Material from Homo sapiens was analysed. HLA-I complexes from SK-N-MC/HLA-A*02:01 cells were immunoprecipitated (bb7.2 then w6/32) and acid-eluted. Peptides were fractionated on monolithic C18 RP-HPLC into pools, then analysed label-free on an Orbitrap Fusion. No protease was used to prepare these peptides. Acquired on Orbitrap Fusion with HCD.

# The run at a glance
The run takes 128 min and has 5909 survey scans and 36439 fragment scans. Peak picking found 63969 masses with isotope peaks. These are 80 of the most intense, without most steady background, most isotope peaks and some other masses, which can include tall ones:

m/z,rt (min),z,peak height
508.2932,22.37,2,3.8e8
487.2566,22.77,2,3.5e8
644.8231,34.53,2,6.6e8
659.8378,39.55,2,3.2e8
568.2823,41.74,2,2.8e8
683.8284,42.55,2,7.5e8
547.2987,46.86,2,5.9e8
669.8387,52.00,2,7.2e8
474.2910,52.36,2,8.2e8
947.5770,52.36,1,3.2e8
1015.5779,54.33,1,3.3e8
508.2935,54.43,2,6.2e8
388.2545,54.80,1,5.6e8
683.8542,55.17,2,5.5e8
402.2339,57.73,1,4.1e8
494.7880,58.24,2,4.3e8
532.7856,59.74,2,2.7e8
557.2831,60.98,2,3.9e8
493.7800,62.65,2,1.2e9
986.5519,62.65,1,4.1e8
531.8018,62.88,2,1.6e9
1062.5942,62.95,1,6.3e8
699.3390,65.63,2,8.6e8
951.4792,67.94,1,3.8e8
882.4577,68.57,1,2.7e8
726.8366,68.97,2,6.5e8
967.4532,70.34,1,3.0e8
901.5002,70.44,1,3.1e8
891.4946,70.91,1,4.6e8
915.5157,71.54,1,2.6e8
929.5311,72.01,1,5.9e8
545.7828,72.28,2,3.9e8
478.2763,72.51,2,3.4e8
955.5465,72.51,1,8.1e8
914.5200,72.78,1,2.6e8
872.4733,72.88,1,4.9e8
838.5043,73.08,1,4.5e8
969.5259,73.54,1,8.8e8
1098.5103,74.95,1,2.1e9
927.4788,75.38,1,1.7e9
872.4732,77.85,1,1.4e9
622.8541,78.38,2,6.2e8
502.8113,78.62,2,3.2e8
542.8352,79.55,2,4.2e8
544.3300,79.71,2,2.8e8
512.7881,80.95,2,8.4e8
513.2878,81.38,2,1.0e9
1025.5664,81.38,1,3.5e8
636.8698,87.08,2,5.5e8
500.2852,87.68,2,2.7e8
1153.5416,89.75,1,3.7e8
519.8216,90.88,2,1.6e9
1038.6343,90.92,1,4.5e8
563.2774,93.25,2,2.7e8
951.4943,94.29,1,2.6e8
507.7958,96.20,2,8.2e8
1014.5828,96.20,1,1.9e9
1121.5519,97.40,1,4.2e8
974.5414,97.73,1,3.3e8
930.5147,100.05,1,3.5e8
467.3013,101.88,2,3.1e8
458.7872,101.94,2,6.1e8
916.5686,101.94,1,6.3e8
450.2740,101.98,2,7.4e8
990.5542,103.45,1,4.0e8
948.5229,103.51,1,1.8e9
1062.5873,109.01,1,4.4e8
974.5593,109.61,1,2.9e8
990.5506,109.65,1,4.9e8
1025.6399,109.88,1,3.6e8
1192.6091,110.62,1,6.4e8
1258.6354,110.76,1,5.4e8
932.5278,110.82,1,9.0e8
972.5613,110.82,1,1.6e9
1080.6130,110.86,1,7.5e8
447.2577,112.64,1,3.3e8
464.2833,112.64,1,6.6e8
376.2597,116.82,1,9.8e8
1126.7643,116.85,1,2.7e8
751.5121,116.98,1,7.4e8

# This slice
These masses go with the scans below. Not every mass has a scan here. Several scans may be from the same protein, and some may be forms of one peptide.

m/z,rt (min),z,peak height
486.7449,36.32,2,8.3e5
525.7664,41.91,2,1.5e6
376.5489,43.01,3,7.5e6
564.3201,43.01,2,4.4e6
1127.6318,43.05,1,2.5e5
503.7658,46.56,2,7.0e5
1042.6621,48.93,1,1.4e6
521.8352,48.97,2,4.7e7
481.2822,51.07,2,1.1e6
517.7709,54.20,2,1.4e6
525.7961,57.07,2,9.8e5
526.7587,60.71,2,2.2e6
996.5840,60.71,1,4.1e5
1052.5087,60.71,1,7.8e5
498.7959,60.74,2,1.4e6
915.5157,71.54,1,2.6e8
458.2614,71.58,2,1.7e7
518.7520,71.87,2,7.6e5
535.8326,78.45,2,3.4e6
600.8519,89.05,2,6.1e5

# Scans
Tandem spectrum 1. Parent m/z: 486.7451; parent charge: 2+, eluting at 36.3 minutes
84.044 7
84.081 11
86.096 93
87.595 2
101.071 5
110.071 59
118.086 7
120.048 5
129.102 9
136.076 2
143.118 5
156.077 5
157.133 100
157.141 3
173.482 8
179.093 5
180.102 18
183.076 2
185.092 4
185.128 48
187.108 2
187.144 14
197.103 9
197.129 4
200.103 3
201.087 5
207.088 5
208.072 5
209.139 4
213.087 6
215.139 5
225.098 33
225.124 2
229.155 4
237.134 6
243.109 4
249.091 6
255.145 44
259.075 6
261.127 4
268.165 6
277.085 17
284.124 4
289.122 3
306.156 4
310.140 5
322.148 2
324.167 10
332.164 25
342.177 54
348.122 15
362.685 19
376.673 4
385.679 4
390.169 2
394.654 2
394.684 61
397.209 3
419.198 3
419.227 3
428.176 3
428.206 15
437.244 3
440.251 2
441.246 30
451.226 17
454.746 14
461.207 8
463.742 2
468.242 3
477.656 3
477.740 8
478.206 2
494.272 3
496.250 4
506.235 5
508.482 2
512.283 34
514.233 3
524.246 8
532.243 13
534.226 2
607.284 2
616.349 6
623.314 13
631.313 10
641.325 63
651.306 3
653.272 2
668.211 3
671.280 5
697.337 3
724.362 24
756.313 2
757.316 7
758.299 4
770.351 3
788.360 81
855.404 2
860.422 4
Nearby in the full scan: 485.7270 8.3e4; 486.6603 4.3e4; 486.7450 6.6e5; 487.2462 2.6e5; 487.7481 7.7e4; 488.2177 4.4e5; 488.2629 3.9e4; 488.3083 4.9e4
Putative peptide: ALM[+15.9949]EAVSHV
Estimated probability: 99%
From: Brefeldin A-inhibited guanine nucleotide-exchange protein 1 (ARFGEF1, Q9Y6D6)
Fragment assignments:
118.086  y1
255.145  y2
342.177  y3
441.246  y4
512.283  y5
641.325  y6
788.360  y7
394.684  y7^2+
451.226  y8^2+
185.128  b2
332.164  b3
461.207  b4
532.243  b5
631.313  b6
855.404  b8
428.206  b8^2+
237.134  y2-18
324.167  y3-18
494.272  y5-18
623.314  y6-18
724.362  y7-64
770.351  y7-18
362.685  y7-64^2+
385.679  y7-18^2+
419.227  y8-64^2+
268.165  b3-64
397.209  b4-64
468.242  b5-64
514.233  b5-18
419.198  b8-18^2+
157.133  a2
454.746  prec-64^2+
477.740  prec-18^2+
183.076  internal EA-18
187.108  internal VS
197.103  internal SH-28
201.087  internal EA
207.088  internal SH-18
225.098  internal SH
249.091  internal M[+15.9949]E-28
259.075  internal M[+15.9949]E-18
261.127  internal LM[+15.9949]
277.085  internal M[+15.9949]E
348.122  internal M[+15.9949]EA
390.169  internal LM[+15.9949]E
84.044  immonium E-18
86.096  immonium L/I
110.071  immonium H

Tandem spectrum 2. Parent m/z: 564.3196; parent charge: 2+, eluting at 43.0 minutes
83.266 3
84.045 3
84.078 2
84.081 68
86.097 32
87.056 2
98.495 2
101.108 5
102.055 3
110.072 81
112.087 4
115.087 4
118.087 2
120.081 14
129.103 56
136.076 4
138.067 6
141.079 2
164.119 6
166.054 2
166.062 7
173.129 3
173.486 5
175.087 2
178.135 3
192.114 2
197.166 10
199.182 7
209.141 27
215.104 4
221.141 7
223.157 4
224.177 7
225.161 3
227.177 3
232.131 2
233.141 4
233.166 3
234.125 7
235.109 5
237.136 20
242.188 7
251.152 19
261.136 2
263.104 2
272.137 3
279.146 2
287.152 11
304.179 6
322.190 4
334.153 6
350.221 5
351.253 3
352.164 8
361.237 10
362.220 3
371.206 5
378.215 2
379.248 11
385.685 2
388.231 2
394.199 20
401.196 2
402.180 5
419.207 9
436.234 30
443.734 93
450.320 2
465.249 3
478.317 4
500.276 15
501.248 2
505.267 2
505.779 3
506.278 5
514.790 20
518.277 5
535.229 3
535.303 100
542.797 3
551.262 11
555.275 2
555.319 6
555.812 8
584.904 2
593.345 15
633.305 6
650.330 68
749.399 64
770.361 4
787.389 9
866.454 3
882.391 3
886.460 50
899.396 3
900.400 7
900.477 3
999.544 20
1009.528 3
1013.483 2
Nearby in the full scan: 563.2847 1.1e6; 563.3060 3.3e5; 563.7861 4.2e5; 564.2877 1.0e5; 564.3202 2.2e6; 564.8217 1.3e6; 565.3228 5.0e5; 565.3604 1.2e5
Putative peptide: KLHVDFRNV
Estimated probability: 99%
From: Small ribosomal subunit protein mS40 (MRPS18B, Q9Y676)
Fragment assignments:
118.087  y1
232.131  y2
388.231  y3
535.303  y4
650.330  y5
749.399  y6
886.460  y7
443.734  y7^2+
999.544  y8
500.276  y8^2+
242.188  b2
379.248  b3
478.317  b4
593.345  b5
505.779  b8^2+
215.104  y2-17
371.206  y3-17
518.277  y4-17
633.305  y5-17
224.177  b2-18
225.161  b2-17
361.237  b3-18
362.220  b3-17
101.108  a1
351.253  a3
450.320  a4
555.319  prec-18^2+
555.812  prec-17^2+
209.141  internal HV-28
223.157  internal LH-28
235.109  internal DF-28
237.136  internal HV
251.152  internal LH
263.104  internal DF
304.179  internal FR
350.221  internal LHV
352.164  internal HVD
419.207  internal DFR
465.249  internal LHVD
84.081  immonium K-17
86.097  immonium L/I
87.056  immonium N
110.072  immonium H
112.087  immonium R-17
120.081  immonium F

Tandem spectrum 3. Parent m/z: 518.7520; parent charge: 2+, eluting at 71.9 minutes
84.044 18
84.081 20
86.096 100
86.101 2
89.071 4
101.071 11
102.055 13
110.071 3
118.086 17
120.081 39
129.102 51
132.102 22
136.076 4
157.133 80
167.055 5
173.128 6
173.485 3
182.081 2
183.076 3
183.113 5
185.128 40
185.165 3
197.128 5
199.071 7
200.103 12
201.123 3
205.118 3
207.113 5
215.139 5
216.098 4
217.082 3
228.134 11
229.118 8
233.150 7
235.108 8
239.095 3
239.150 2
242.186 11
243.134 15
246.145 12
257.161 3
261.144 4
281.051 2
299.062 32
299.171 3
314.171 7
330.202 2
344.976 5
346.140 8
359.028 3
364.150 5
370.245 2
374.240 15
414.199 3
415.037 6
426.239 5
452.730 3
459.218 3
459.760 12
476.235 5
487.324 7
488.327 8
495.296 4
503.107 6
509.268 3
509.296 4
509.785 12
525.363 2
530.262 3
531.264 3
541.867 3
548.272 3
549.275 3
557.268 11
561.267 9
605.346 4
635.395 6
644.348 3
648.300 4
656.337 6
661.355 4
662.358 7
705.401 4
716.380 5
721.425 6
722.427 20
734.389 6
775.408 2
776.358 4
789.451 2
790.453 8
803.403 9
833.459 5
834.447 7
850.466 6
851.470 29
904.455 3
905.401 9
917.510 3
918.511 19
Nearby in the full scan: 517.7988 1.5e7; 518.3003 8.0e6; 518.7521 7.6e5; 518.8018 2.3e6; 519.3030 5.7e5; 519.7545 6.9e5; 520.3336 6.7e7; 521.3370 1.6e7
Putative peptide: AQVDFSQEL
Estimated probability: 99%
From: Iron-sulfur cluster assembly 2 homolog, mitochondrial (ISCA2, Q86U28)
Fragment assignments:
132.102  y1
261.144  y2
476.235  y4
200.103  b2
299.171  b3
414.199  b4
561.267  b5
648.300  b6
776.358  b7
905.401  b8
243.134  y2-18
183.076  b2-17
84.044  immonium E-18
86.096  immonium L/I
101.071  immonium Q
102.055  immonium E
120.081  immonium F
Looks chimeric with: ALESFLKQV/2 at m/z 517.80, with y1 118.086, b2 185.128, y2 246.145, b3 314.171, y3 374.240, y4 487.324, b5 548.272, b6 661.355, y6 721.425, b7 789.451, y7 850.466, b8 917.510

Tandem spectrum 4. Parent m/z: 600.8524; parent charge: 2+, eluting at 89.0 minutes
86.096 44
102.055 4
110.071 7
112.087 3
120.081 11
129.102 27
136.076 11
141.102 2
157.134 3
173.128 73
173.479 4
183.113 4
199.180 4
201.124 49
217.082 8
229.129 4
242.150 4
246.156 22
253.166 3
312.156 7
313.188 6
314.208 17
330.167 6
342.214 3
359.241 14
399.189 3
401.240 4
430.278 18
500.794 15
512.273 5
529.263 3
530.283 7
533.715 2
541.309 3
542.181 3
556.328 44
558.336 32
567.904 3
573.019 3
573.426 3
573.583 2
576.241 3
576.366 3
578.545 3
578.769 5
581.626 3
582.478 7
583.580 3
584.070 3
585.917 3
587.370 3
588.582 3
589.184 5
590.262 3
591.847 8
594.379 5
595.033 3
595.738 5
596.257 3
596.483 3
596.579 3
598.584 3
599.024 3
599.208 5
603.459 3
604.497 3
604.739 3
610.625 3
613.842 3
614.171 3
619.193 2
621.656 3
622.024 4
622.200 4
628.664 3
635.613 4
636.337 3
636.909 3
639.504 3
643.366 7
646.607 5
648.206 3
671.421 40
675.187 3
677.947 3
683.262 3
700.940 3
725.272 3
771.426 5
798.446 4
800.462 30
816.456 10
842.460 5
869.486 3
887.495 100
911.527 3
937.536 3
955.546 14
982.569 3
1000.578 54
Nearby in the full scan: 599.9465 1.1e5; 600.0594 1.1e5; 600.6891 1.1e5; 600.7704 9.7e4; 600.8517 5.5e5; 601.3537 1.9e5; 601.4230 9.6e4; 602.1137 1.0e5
Putative peptide: SLLSEIQALRA
Estimated probability: 99%
From: Pericentrin (PCNT, O95613)
Fragment assignments:
246.156  y2
359.241  y3
430.278  y4
558.336  y5
671.421  y6
800.462  y7
887.495  y8
1000.578  y9
500.794  y9^2+
201.124  b2
314.208  b3
401.240  b4
530.283  b5
643.366  b6
771.426  b7
842.460  b8
955.546  b9
556.328  b10^2+
229.129  y2-17
342.214  y3-17
541.309  y5-17
869.486  y8-18
982.569  y9-18
183.113  b2-18
512.273  b5-18
937.536  b9-18
173.128  a2
591.847  prec-18^2+
217.082  internal SE
242.150  internal IQ
312.156  internal LSE-18
313.188  internal IQA
330.167  internal LSE
86.096  immonium L/I
102.055  immonium E
112.087  immonium R-17

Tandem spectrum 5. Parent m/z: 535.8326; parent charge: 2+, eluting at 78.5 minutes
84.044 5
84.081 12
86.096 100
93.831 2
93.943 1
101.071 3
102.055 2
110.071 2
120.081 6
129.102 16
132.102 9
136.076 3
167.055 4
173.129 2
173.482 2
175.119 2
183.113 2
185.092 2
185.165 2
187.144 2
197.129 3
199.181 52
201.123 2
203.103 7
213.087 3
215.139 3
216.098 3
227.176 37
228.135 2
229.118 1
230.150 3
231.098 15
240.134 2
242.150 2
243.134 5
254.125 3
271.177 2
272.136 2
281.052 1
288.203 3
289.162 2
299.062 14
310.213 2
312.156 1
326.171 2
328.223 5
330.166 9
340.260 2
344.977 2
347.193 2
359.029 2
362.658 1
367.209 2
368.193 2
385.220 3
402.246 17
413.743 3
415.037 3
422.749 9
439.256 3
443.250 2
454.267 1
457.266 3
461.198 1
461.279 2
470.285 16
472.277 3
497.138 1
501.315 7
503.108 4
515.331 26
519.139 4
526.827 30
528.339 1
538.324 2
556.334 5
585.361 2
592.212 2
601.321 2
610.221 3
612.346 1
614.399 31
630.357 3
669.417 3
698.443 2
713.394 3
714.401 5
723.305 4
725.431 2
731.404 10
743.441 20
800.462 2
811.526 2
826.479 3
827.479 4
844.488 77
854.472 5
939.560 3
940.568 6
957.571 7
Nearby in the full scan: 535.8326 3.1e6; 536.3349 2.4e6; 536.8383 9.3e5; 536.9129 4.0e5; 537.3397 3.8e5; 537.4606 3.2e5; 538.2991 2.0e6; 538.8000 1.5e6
Putative peptide: LLTEVLNRI
Estimated probability: 99%
From: Exportin-6 (XPO6, Q96QU8)
Fragment assignments:
132.102  y1
288.203  y2
402.246  y3
515.331  y4
614.399  y5
743.441  y6
844.488  y7
422.749  y7^2+
957.571  y8
227.176  b2
328.223  b3
457.266  b4
556.334  b5
669.417  b6
939.560  b8
470.285  b8^2+
271.177  y2-17
385.220  y3-17
725.431  y6-18
826.479  y7-18
413.743  y7-18^2+
310.213  b3-18
439.256  b4-18
538.324  b5-18
461.279  b8-18^2+
199.181  a2
528.339  a5
526.827  prec-18^2+
187.144  internal LT-28
197.129  internal LT-18
201.123  internal EV-28
203.103  internal TE-28
213.087  internal TE-18
215.139  internal LT
228.135  internal LN
229.118  internal EV
231.098  internal TE
312.156  internal TEV-18
330.166  internal TEV
443.250  internal LTEV
84.044  immonium E-18
86.096  immonium L/I
102.055  immonium E

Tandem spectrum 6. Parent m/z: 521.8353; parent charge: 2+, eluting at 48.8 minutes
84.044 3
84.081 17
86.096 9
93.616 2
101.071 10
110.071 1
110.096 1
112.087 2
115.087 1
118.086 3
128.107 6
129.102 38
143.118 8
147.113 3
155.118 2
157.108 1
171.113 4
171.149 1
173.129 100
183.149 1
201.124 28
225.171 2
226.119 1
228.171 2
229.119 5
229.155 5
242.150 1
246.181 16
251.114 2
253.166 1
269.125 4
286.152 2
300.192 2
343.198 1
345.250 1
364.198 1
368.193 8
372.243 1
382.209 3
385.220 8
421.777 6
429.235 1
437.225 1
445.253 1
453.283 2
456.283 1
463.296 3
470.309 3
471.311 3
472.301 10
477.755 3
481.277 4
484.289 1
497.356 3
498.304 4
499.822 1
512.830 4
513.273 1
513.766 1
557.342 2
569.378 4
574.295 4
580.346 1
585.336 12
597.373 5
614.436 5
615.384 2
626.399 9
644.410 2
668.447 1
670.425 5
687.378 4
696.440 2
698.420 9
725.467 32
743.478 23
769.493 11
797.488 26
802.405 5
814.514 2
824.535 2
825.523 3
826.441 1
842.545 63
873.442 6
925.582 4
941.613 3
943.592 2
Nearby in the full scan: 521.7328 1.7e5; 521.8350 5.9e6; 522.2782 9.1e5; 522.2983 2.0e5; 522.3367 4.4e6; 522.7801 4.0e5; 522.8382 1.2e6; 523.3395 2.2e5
Putative peptide: TVVERLVKV
Estimated probability: 99%
From: Exportin-6 (XPO6, Q96QU8)
Fragment assignments:
118.086  y1
246.181  y2
345.250  y3
614.436  y5
743.478  y6
372.243  y6^2+
842.545  y7
421.777  y7^2+
941.613  y8
471.311  y8^2+
201.124  b2
300.192  b3
429.235  b4
585.336  b5
698.420  b6
797.488  b7
925.582  b8
463.296  b8^2+
228.171  y2-18
229.155  y2-17
725.467  y6-18
824.535  y7-18
825.523  y7-17
173.129  a2
557.342  a5
670.425  a6
769.493  a7
512.830  prec-18^2+
229.119  internal VE
286.152  internal ER
385.220  internal VER
484.289  internal VVER
497.356  internal RLVK
498.304  internal VERL
84.044  immonium E-18
84.081  immonium K-17
86.096  immonium L/I
112.087  immonium R-17

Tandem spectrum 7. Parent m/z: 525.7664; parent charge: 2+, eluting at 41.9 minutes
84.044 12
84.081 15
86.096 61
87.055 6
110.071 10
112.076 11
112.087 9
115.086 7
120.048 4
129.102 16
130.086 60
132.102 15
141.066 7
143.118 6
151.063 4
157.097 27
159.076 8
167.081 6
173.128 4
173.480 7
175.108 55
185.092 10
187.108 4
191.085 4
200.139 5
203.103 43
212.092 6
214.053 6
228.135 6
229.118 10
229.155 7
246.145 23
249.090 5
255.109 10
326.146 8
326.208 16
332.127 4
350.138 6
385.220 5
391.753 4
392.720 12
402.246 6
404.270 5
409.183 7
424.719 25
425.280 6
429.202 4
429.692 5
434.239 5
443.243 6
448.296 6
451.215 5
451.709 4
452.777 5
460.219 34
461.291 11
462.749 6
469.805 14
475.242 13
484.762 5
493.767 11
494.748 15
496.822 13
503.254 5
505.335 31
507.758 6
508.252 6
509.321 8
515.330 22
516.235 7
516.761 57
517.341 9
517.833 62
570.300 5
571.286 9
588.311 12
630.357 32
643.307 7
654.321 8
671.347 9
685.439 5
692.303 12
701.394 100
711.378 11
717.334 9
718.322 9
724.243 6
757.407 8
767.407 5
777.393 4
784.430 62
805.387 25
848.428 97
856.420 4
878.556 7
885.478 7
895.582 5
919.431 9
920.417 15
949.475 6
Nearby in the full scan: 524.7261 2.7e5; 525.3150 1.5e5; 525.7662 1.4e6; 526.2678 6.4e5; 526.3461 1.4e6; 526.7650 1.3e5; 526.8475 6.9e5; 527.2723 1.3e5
Putative peptide: TTM[+15.9949]ADRINL
Estimated probability: 99%
From: Transcription initiation factor IIB (GTF2B, Q00403)
Fragment assignments:
132.102  y1
246.145  y2
515.330  y4
630.357  y5
701.394  y6
848.428  y7
424.719  y7^2+
949.475  y8
475.242  y8^2+
203.103  b2
350.138  b3
692.303  b6
805.387  b7
919.431  b8
460.219  b8^2+
228.135  y2-18
229.118  y2-17
784.430  y7-64
392.720  y7-64^2+
885.478  y8-64
443.243  y8-64^2+
185.092  b2-18
332.127  b3-18
451.215  b8-18^2+
451.709  b8-17^2+
175.108  a2
777.393  a7
493.767  prec-64^2+
516.761  prec-18^2+
249.090  internal TM[+15.9949]
385.220  internal DRI
86.096  immonium L/I
87.055  immonium N
112.087  immonium R-17

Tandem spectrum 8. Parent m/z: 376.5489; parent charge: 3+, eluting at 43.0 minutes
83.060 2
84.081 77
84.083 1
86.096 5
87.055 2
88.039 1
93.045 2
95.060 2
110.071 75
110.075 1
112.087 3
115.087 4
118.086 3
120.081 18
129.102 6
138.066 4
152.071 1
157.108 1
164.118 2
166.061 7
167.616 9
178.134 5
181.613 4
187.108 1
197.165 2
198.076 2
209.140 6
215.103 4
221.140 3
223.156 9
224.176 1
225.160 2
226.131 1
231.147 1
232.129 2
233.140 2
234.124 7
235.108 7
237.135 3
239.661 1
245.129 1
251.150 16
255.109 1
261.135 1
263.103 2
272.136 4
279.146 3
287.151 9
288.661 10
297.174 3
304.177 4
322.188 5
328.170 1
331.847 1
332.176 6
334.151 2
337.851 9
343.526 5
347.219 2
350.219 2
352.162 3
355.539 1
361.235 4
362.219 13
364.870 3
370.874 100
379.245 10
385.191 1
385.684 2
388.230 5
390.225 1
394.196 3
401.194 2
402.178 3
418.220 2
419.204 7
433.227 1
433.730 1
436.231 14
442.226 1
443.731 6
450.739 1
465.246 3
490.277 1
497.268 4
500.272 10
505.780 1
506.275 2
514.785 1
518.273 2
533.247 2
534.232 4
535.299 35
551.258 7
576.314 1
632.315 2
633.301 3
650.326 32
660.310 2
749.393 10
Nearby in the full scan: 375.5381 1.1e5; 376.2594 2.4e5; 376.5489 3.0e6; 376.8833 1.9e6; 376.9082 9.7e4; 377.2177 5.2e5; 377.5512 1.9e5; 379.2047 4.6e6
Same neutral mass as scan 2, at another charge and at about the same time. Shared peaks include that scan's y1, y2, y3, y4, y5, y6, y7^2+ and y8^2+.
Putative peptide: KLHVDFRNV
Estimated probability: 99%
From: Small ribosomal subunit protein mS40 (MRPS18B, Q9Y676)
Fragment assignments:
118.086  y1
232.129  y2
388.230  y3
535.299  y4
650.326  y5
749.393  y6
443.731  y7^2+
500.272  y8^2+
379.245  b3
239.661  b4^2+
297.174  b5^2+
505.780  b8^2+
215.103  y2-17
518.273  y4-17
632.315  y5-18
633.301  y5-17
224.176  b2-18
225.160  b2-17
361.235  b3-18
362.219  b3-17
181.613  b3-17^2+
231.147  b4-17^2+
576.314  b5-17
288.661  b5-17^2+
497.268  b8-17^2+
370.874  prec-17^3+
209.140  internal HV-28
223.156  internal LH-28
235.108  internal DF-28
237.135  internal HV
251.150  internal LH
263.103  internal DF
304.177  internal FR
350.219  internal LHV
352.162  internal HVD
418.220  internal FRN
419.204  internal DFR
465.246  internal LHVD
533.247  internal DFRN
84.081  immonium K-17
86.096  immonium L/I
87.055  immonium N
88.039  immonium D
110.071  immonium H
112.087  immonium R-17
120.081  immonium F

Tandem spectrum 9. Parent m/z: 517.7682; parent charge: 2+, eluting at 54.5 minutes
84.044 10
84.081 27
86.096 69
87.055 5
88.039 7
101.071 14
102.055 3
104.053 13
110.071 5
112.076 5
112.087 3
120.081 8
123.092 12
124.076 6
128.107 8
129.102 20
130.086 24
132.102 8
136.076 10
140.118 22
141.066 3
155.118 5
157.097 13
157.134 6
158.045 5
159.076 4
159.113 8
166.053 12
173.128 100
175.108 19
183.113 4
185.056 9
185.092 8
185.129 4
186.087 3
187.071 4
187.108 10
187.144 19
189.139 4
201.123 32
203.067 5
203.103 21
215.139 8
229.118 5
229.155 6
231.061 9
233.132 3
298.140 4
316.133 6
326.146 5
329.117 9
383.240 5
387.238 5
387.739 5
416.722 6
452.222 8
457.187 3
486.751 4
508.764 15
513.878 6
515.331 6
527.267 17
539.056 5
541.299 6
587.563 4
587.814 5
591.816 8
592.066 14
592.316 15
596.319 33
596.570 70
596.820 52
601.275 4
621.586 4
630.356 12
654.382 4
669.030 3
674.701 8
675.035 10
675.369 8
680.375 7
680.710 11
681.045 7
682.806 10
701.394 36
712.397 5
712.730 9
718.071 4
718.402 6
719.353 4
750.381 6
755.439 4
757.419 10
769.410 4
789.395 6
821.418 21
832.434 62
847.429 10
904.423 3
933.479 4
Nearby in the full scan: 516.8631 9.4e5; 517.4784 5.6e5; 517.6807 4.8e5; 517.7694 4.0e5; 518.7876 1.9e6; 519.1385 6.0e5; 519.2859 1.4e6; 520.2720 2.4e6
Compared with scan 7, this peptide measures about 16.00 Da lighter. Shared peaks include scan 7's b2, y1, y4, y5 and y6. Shifted by that mass, divided by the ion's charge: that scan's b7 to 789.395, b8^2+ to 452.222, y7 to 832.434, y7^2+ to 416.722, y8 to 933.479.
Putative peptide: TTMADRINL
Estimated probability: 99%
From: Transcription initiation factor IIB (GTF2B, Q00403)
Fragment assignments:
132.102  y1
515.331  y4
630.356  y5
701.394  y6
832.434  y7
416.722  y7^2+
933.479  y8
203.103  b2
789.395  b7
452.222  b8^2+
229.118  y2-17
185.092  b2-18
316.133  b3-18
175.108  a2
508.764  prec-18^2+
86.096  immonium L/I
87.055  immonium N
88.039  immonium D
104.053  immonium M
112.087  immonium R-17

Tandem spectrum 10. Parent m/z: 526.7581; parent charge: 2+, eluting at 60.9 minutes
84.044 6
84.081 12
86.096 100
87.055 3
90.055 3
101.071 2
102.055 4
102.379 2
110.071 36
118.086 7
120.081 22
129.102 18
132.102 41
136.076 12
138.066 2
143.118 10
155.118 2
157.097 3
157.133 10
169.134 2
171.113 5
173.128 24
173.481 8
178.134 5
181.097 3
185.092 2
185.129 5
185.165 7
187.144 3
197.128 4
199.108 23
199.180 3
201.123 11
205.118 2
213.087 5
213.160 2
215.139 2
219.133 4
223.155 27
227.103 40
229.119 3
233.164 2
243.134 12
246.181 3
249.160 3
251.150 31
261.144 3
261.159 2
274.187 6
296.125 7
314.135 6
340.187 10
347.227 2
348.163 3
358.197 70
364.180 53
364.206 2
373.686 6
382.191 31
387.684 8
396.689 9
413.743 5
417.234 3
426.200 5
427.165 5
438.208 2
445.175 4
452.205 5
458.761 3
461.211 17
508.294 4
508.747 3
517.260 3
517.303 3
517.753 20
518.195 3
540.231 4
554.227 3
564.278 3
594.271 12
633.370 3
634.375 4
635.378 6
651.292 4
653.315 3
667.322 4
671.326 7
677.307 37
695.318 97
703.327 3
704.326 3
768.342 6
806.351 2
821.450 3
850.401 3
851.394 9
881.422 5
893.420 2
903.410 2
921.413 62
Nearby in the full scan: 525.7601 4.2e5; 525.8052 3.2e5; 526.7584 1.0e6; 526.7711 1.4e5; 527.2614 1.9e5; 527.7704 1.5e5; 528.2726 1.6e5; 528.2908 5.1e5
Putative peptide: HIMPDTPEI
Estimated probability: 99%
From: Nebulin (NEB, P20929)
Fragment assignments:
132.102  y1
261.144  y2
358.197  y3
671.326  y6
251.150  b2
382.191  b3
594.271  b5
695.318  b6
348.163  b6^2+
396.689  b7^2+
921.413  b8
461.211  b8^2+
243.134  y2-18
340.187  y3-18
653.315  y6-18
364.180  b3-18
677.307  b6-18
387.684  b7-18^2+
903.410  b8-18
452.205  b8-18^2+
223.155  a2
667.322  a6
893.420  a8
517.753  prec-18^2+
171.113  internal TP-28
181.097  internal TP-18
185.092  internal PD-28
199.108  internal TP
213.087  internal PD
227.103  internal PE
296.125  internal PDT-18
314.135  internal PDT
445.175  internal MPDT
540.231  internal PDTPE
84.044  immonium E-18
86.096  immonium L/I
102.055  immonium E
110.071  immonium H

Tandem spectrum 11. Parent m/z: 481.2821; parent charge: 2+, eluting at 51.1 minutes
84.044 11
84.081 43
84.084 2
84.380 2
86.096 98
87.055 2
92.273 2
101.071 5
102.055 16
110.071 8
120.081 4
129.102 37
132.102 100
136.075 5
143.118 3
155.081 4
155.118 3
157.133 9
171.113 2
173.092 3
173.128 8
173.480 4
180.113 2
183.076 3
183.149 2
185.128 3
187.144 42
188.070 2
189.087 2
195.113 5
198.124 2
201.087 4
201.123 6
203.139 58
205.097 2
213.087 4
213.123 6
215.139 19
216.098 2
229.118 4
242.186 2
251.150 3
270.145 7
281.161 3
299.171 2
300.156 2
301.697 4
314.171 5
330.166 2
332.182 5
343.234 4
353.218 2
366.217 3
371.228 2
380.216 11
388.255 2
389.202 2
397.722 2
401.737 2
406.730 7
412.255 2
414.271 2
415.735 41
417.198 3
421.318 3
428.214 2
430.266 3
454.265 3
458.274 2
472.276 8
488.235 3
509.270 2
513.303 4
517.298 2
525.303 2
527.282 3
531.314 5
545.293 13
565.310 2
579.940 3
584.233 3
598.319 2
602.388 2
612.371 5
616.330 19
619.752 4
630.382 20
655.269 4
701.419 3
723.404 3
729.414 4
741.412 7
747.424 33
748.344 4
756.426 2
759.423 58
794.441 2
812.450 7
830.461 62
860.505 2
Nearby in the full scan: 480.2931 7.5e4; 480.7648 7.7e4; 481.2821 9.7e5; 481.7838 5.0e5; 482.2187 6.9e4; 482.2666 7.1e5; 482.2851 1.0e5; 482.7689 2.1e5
Putative peptide: TLKSTVEAL
Estimated probability: 99%
From: Pericentrin (PCNT, O95613)
Fragment assignments:
132.102  y1
203.139  y2
332.182  y3
747.424  y7
860.505  y8
215.139  b2
343.234  b3
430.266  b4
531.314  b5
630.382  b6
759.423  b7
380.216  b7^2+
830.461  b8
415.735  b8^2+
185.128  y2-18
314.171  y3-18
729.414  y7-18
412.255  b4-18
513.303  b5-18
612.371  b6-18
741.412  b7-18
812.450  b8-18
406.730  b8-18^2+
187.144  a2
602.388  a6
472.276  prec-18^2+
173.092  internal EA-28
173.128  internal TV-28
183.076  internal EA-18
189.087  internal ST
201.087  internal EA
201.123  internal TV
229.118  internal VE
242.186  internal LK
300.156  internal VEA
330.166  internal TVE
417.198  internal STVE
84.044  immonium E-18
84.081  immonium K-17
86.096  immonium L/I
102.055  immonium E

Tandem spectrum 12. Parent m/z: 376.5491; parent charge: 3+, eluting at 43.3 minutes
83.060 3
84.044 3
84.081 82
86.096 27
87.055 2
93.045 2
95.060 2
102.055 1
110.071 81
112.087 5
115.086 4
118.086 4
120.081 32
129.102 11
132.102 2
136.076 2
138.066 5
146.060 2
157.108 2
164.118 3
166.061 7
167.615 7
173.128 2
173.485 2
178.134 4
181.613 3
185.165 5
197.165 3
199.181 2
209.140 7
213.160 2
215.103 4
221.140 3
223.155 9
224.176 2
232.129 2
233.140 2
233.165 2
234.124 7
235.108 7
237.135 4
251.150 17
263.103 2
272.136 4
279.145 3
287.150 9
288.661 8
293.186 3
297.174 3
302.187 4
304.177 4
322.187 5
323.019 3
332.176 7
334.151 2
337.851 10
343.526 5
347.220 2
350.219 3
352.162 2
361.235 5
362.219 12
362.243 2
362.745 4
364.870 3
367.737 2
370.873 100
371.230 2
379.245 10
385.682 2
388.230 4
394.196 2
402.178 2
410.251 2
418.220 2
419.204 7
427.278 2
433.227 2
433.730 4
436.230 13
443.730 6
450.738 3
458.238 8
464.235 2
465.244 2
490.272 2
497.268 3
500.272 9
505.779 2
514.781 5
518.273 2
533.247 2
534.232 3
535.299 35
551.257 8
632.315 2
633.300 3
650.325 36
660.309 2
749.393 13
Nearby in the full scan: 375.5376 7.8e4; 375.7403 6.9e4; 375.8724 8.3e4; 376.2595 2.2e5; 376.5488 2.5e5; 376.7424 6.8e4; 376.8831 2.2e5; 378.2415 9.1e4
The same precursor as scan 8 and at about the same time. Recurring here: scan 8's y1, y2, y3, y4, y5, y6, y7^2+ and y8^2+.
Putative peptide: KLHVDFRNV
Estimated probability: 99%
From: Small ribosomal subunit protein mS40 (MRPS18B, Q9Y676)
Fragment assignments:
118.086  y1
232.129  y2
388.230  y3
535.299  y4
650.325  y5
749.393  y6
443.730  y7^2+
500.272  y8^2+
379.245  b3
297.174  b5^2+
505.779  b8^2+
215.103  y2-17
518.273  y4-17
632.315  y5-18
633.300  y5-17
224.176  b2-18
361.235  b3-18
362.219  b3-17
181.613  b3-17^2+
288.661  b5-17^2+
497.268  b8-17^2+
370.873  prec-17^3+
209.140  internal HV-28
223.155  internal LH-28
235.108  internal DF-28
237.135  internal HV
251.150  internal LH
263.103  internal DF
304.177  internal FR
350.219  internal LHV
352.162  internal HVD
418.220  internal FRN
419.204  internal DFR
465.244  internal LHVD
533.247  internal DFRN
84.081  immonium K-17
86.096  immonium L/I
87.055  immonium N
110.071  immonium H
112.087  immonium R-17
120.081  immonium F

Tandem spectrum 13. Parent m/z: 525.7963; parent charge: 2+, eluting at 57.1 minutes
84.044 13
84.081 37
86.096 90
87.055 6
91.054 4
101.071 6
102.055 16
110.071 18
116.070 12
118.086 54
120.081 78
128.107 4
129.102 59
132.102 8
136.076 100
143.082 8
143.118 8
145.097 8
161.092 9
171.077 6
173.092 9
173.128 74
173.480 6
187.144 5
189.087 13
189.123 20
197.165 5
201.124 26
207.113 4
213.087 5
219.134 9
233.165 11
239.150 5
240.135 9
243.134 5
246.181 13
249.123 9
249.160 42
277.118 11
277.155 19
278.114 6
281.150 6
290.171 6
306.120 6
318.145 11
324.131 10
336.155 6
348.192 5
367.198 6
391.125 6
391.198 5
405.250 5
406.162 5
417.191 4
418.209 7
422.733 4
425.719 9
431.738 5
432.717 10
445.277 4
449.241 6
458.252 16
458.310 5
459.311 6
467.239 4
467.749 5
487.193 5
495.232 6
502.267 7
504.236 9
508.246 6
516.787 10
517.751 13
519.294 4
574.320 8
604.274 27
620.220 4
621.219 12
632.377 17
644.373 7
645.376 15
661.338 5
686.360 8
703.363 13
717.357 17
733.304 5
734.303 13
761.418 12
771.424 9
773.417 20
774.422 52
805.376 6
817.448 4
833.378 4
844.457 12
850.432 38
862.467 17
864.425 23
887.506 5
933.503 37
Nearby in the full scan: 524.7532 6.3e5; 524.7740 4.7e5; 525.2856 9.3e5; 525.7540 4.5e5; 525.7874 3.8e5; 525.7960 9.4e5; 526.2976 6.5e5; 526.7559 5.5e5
Putative peptide: KLYNIETAV
Estimated probability: 99%
From: Exportin-6 (XPO6, Q96QU8)
Fragment assignments:
118.086  y1
189.123  y2
290.171  y3
405.250  b3
519.294  b4
632.377  b5
761.418  b6
862.467  b7
431.738  b7^2+
933.503  b8
502.267  b4-17
844.457  b7-18
422.733  b7-18^2+
458.252  b8-18^2+
516.787  prec-18^2+
391.198  internal LYN
84.044  immonium E-18
84.081  immonium K-17
86.096  immonium L/I
87.055  immonium N
102.055  immonium E
136.076  immonium Y

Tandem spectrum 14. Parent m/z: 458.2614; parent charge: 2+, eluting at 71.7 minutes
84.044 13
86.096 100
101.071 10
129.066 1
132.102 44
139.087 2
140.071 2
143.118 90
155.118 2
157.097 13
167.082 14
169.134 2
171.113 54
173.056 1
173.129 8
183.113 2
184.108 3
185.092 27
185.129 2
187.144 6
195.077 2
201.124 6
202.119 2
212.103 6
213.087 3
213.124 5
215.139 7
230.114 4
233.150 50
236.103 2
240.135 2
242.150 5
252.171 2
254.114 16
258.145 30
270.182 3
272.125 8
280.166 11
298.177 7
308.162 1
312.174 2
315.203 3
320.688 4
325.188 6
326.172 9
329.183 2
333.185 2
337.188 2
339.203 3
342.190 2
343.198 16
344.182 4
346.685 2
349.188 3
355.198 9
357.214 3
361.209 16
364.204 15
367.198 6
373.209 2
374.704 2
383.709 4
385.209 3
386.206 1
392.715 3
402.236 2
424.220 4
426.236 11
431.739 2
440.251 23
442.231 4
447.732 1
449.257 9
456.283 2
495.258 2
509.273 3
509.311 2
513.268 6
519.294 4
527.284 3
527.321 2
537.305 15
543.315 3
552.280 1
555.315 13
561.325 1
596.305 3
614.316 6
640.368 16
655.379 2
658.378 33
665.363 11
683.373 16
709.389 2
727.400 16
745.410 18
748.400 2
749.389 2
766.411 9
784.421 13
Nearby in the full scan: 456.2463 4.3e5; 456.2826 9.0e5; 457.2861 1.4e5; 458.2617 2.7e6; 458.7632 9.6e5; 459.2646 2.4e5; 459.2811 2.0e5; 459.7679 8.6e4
Putative peptide: GLSPSIQTL
Estimated probability: 99%
From: Serine/threonine-protein phosphatase 4 catalytic subunit (PPP4C, P60510)
Fragment assignments:
132.102  y1
233.150  y2
361.209  y3
561.325  y5
658.378  y6
745.410  y7
171.113  b2
258.145  b3
355.198  b4
442.231  b5
555.315  b6
683.373  b7
784.421  b8
215.139  y2-18
343.198  y3-18
344.182  y3-17
456.283  y4-18
543.315  y5-18
640.368  y6-18
727.400  y7-18
240.135  b3-18
337.188  b4-18
424.220  b5-18
537.305  b6-18
665.363  b7-18
766.411  b8-18
143.118  a2
527.321  a6
655.379  a7
449.257  prec-18^2+
157.097  internal SP-28
167.082  internal SP-18
173.129  internal LS-28
183.113  internal LS-18
185.092  internal SP
201.124  internal LS
202.119  internal QT-28
212.103  internal QT-18
230.114  internal QT
242.150  internal IQ
254.114  internal SPS-18
272.125  internal SPS
280.166  internal LSP-18
298.177  internal LSP
329.183  internal SIQ
385.209  internal LSPS
426.236  internal PSIQ
527.284  internal PSIQT
84.044  immonium Q-17
86.096  immonium L/I
101.071  immonium Q

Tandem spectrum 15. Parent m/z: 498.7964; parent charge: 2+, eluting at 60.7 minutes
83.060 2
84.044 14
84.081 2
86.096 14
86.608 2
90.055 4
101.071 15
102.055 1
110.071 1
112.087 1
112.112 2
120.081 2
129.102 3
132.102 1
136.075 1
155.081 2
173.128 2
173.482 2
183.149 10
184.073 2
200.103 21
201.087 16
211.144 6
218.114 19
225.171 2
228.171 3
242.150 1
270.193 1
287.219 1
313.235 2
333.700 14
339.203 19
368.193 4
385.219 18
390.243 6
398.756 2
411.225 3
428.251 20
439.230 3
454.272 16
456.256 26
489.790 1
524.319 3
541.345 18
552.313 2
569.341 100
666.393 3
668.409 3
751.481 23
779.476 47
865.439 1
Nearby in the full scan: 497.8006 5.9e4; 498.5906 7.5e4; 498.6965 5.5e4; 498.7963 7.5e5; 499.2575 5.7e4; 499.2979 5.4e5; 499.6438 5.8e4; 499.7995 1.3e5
Putative peptide: RLDAIPIQA
Estimated probability: 99%
From: Nebulin (NEB, P20929)
Fragment assignments:
90.055  y1
218.114  y2
428.251  y4
270.193  b2
385.219  b3
456.256  b4
569.341  b5
666.393  b6
333.700  b6^2+
779.476  b7
390.243  b7^2+
454.272  b8^2+
200.103  y2-18
201.087  y2-17
411.225  y4-17
368.193  b3-17
439.230  b4-17
552.313  b5-17
541.345  a5
751.481  a7
489.790  prec-18^2+
183.149  internal IP-28
211.144  internal IP
242.150  internal IQ
339.203  internal PIQ
84.044  immonium Q-17
86.096  immonium L/I
101.071  immonium Q
112.087  immonium R-17

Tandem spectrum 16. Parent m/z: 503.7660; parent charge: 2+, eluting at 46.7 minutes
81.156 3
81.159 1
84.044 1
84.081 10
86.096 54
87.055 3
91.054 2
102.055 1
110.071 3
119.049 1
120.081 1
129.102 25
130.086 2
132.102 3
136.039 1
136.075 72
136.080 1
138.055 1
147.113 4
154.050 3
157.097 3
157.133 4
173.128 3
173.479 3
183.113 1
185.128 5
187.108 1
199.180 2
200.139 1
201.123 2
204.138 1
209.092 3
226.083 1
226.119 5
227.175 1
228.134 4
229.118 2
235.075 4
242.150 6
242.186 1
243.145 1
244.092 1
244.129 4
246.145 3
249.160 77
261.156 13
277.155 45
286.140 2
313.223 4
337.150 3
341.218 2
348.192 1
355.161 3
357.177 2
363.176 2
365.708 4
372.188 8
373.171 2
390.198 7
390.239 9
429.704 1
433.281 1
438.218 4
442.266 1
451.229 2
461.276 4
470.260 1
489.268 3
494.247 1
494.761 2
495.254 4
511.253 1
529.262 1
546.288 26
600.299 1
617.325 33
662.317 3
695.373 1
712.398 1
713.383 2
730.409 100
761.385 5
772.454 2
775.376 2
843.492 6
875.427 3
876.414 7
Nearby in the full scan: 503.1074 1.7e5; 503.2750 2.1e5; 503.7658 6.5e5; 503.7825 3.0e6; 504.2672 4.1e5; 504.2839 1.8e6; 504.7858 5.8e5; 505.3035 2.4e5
Putative peptide: EFLQKDNI
Estimated probability: 85%
Fragment assignments:
132.102  y1
246.145  y2
489.268  y4
617.325  y5
730.409  y6
365.708  y6^2+
390.198  b3
761.385  b6
875.427  b7
438.218  b7^2+
228.134  y2-18
229.118  y2-17
600.299  y5-17
712.398  y6-18
713.383  y6-17
372.188  b3-18
429.704  b7-17^2+
102.055  a1
494.761  prec-18^2+
495.254  prec-17^2+
84.044  immonium E-18
84.081  immonium K-17
86.096  immonium L/I
87.055  immonium N
120.081  immonium F

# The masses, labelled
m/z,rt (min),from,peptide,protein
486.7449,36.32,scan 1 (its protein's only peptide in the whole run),ALM[+15.9949]EAVSHV,ARFGEF1 (rests on one peptide)
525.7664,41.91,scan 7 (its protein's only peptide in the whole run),TTM[+15.9949]ADRINL,GTF2B (rests on one peptide)
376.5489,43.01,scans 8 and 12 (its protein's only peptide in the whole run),KLHVDFRNV,MRPS18B (rests on one peptide)
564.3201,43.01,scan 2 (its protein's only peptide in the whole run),KLHVDFRNV,MRPS18B (rests on one peptide)
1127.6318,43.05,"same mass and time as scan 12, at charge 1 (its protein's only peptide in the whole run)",KLHVDFRNV,MRPS18B (rests on one peptide)
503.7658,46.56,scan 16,EFLQKDNI,-
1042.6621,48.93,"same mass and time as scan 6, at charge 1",TVVERLVKV,XPO6
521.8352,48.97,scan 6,TVVERLVKV,XPO6
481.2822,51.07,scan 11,TLKSTVEAL,PCNT
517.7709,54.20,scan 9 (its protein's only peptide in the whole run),TTMADRINL,GTF2B (rests on one peptide)
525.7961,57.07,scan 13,KLYNIETAV,XPO6
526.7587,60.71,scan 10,HIMPDTPEI,NEB
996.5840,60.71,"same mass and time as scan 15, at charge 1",RLDAIPIQA,NEB
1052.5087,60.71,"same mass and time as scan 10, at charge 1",HIMPDTPEI,NEB
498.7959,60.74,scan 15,RLDAIPIQA,NEB
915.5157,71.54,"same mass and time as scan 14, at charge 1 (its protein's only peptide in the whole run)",GLSPSIQTL,PPP4C (rests on one peptide)
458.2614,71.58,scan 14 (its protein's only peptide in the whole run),GLSPSIQTL,PPP4C (rests on one peptide)
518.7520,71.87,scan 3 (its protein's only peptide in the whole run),AQVDFSQEL,ISCA2 (rests on one peptide)
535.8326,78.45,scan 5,LLTEVLNRI,XPO6
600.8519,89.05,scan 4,SLLSEIQALRA,PCNT

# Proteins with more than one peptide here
- Scans 4 and 11: 2 peptides of Pericentrin (PCNT, O95613). These scans cover residues 2516-2526 and 2842-2850 of its 3336 residues.
- Scans 5, 6 and 13: 3 peptides of Exportin-6 (XPO6, Q96QU8). These scans cover residues 453-461, 585-593 and 601-609 of its 1125 residues.
- Scans 10 and 15: 2 peptides of Nebulin (NEB, P20929). These scans cover residues 2978-2986 and 3745-3753 of its 8525 residues.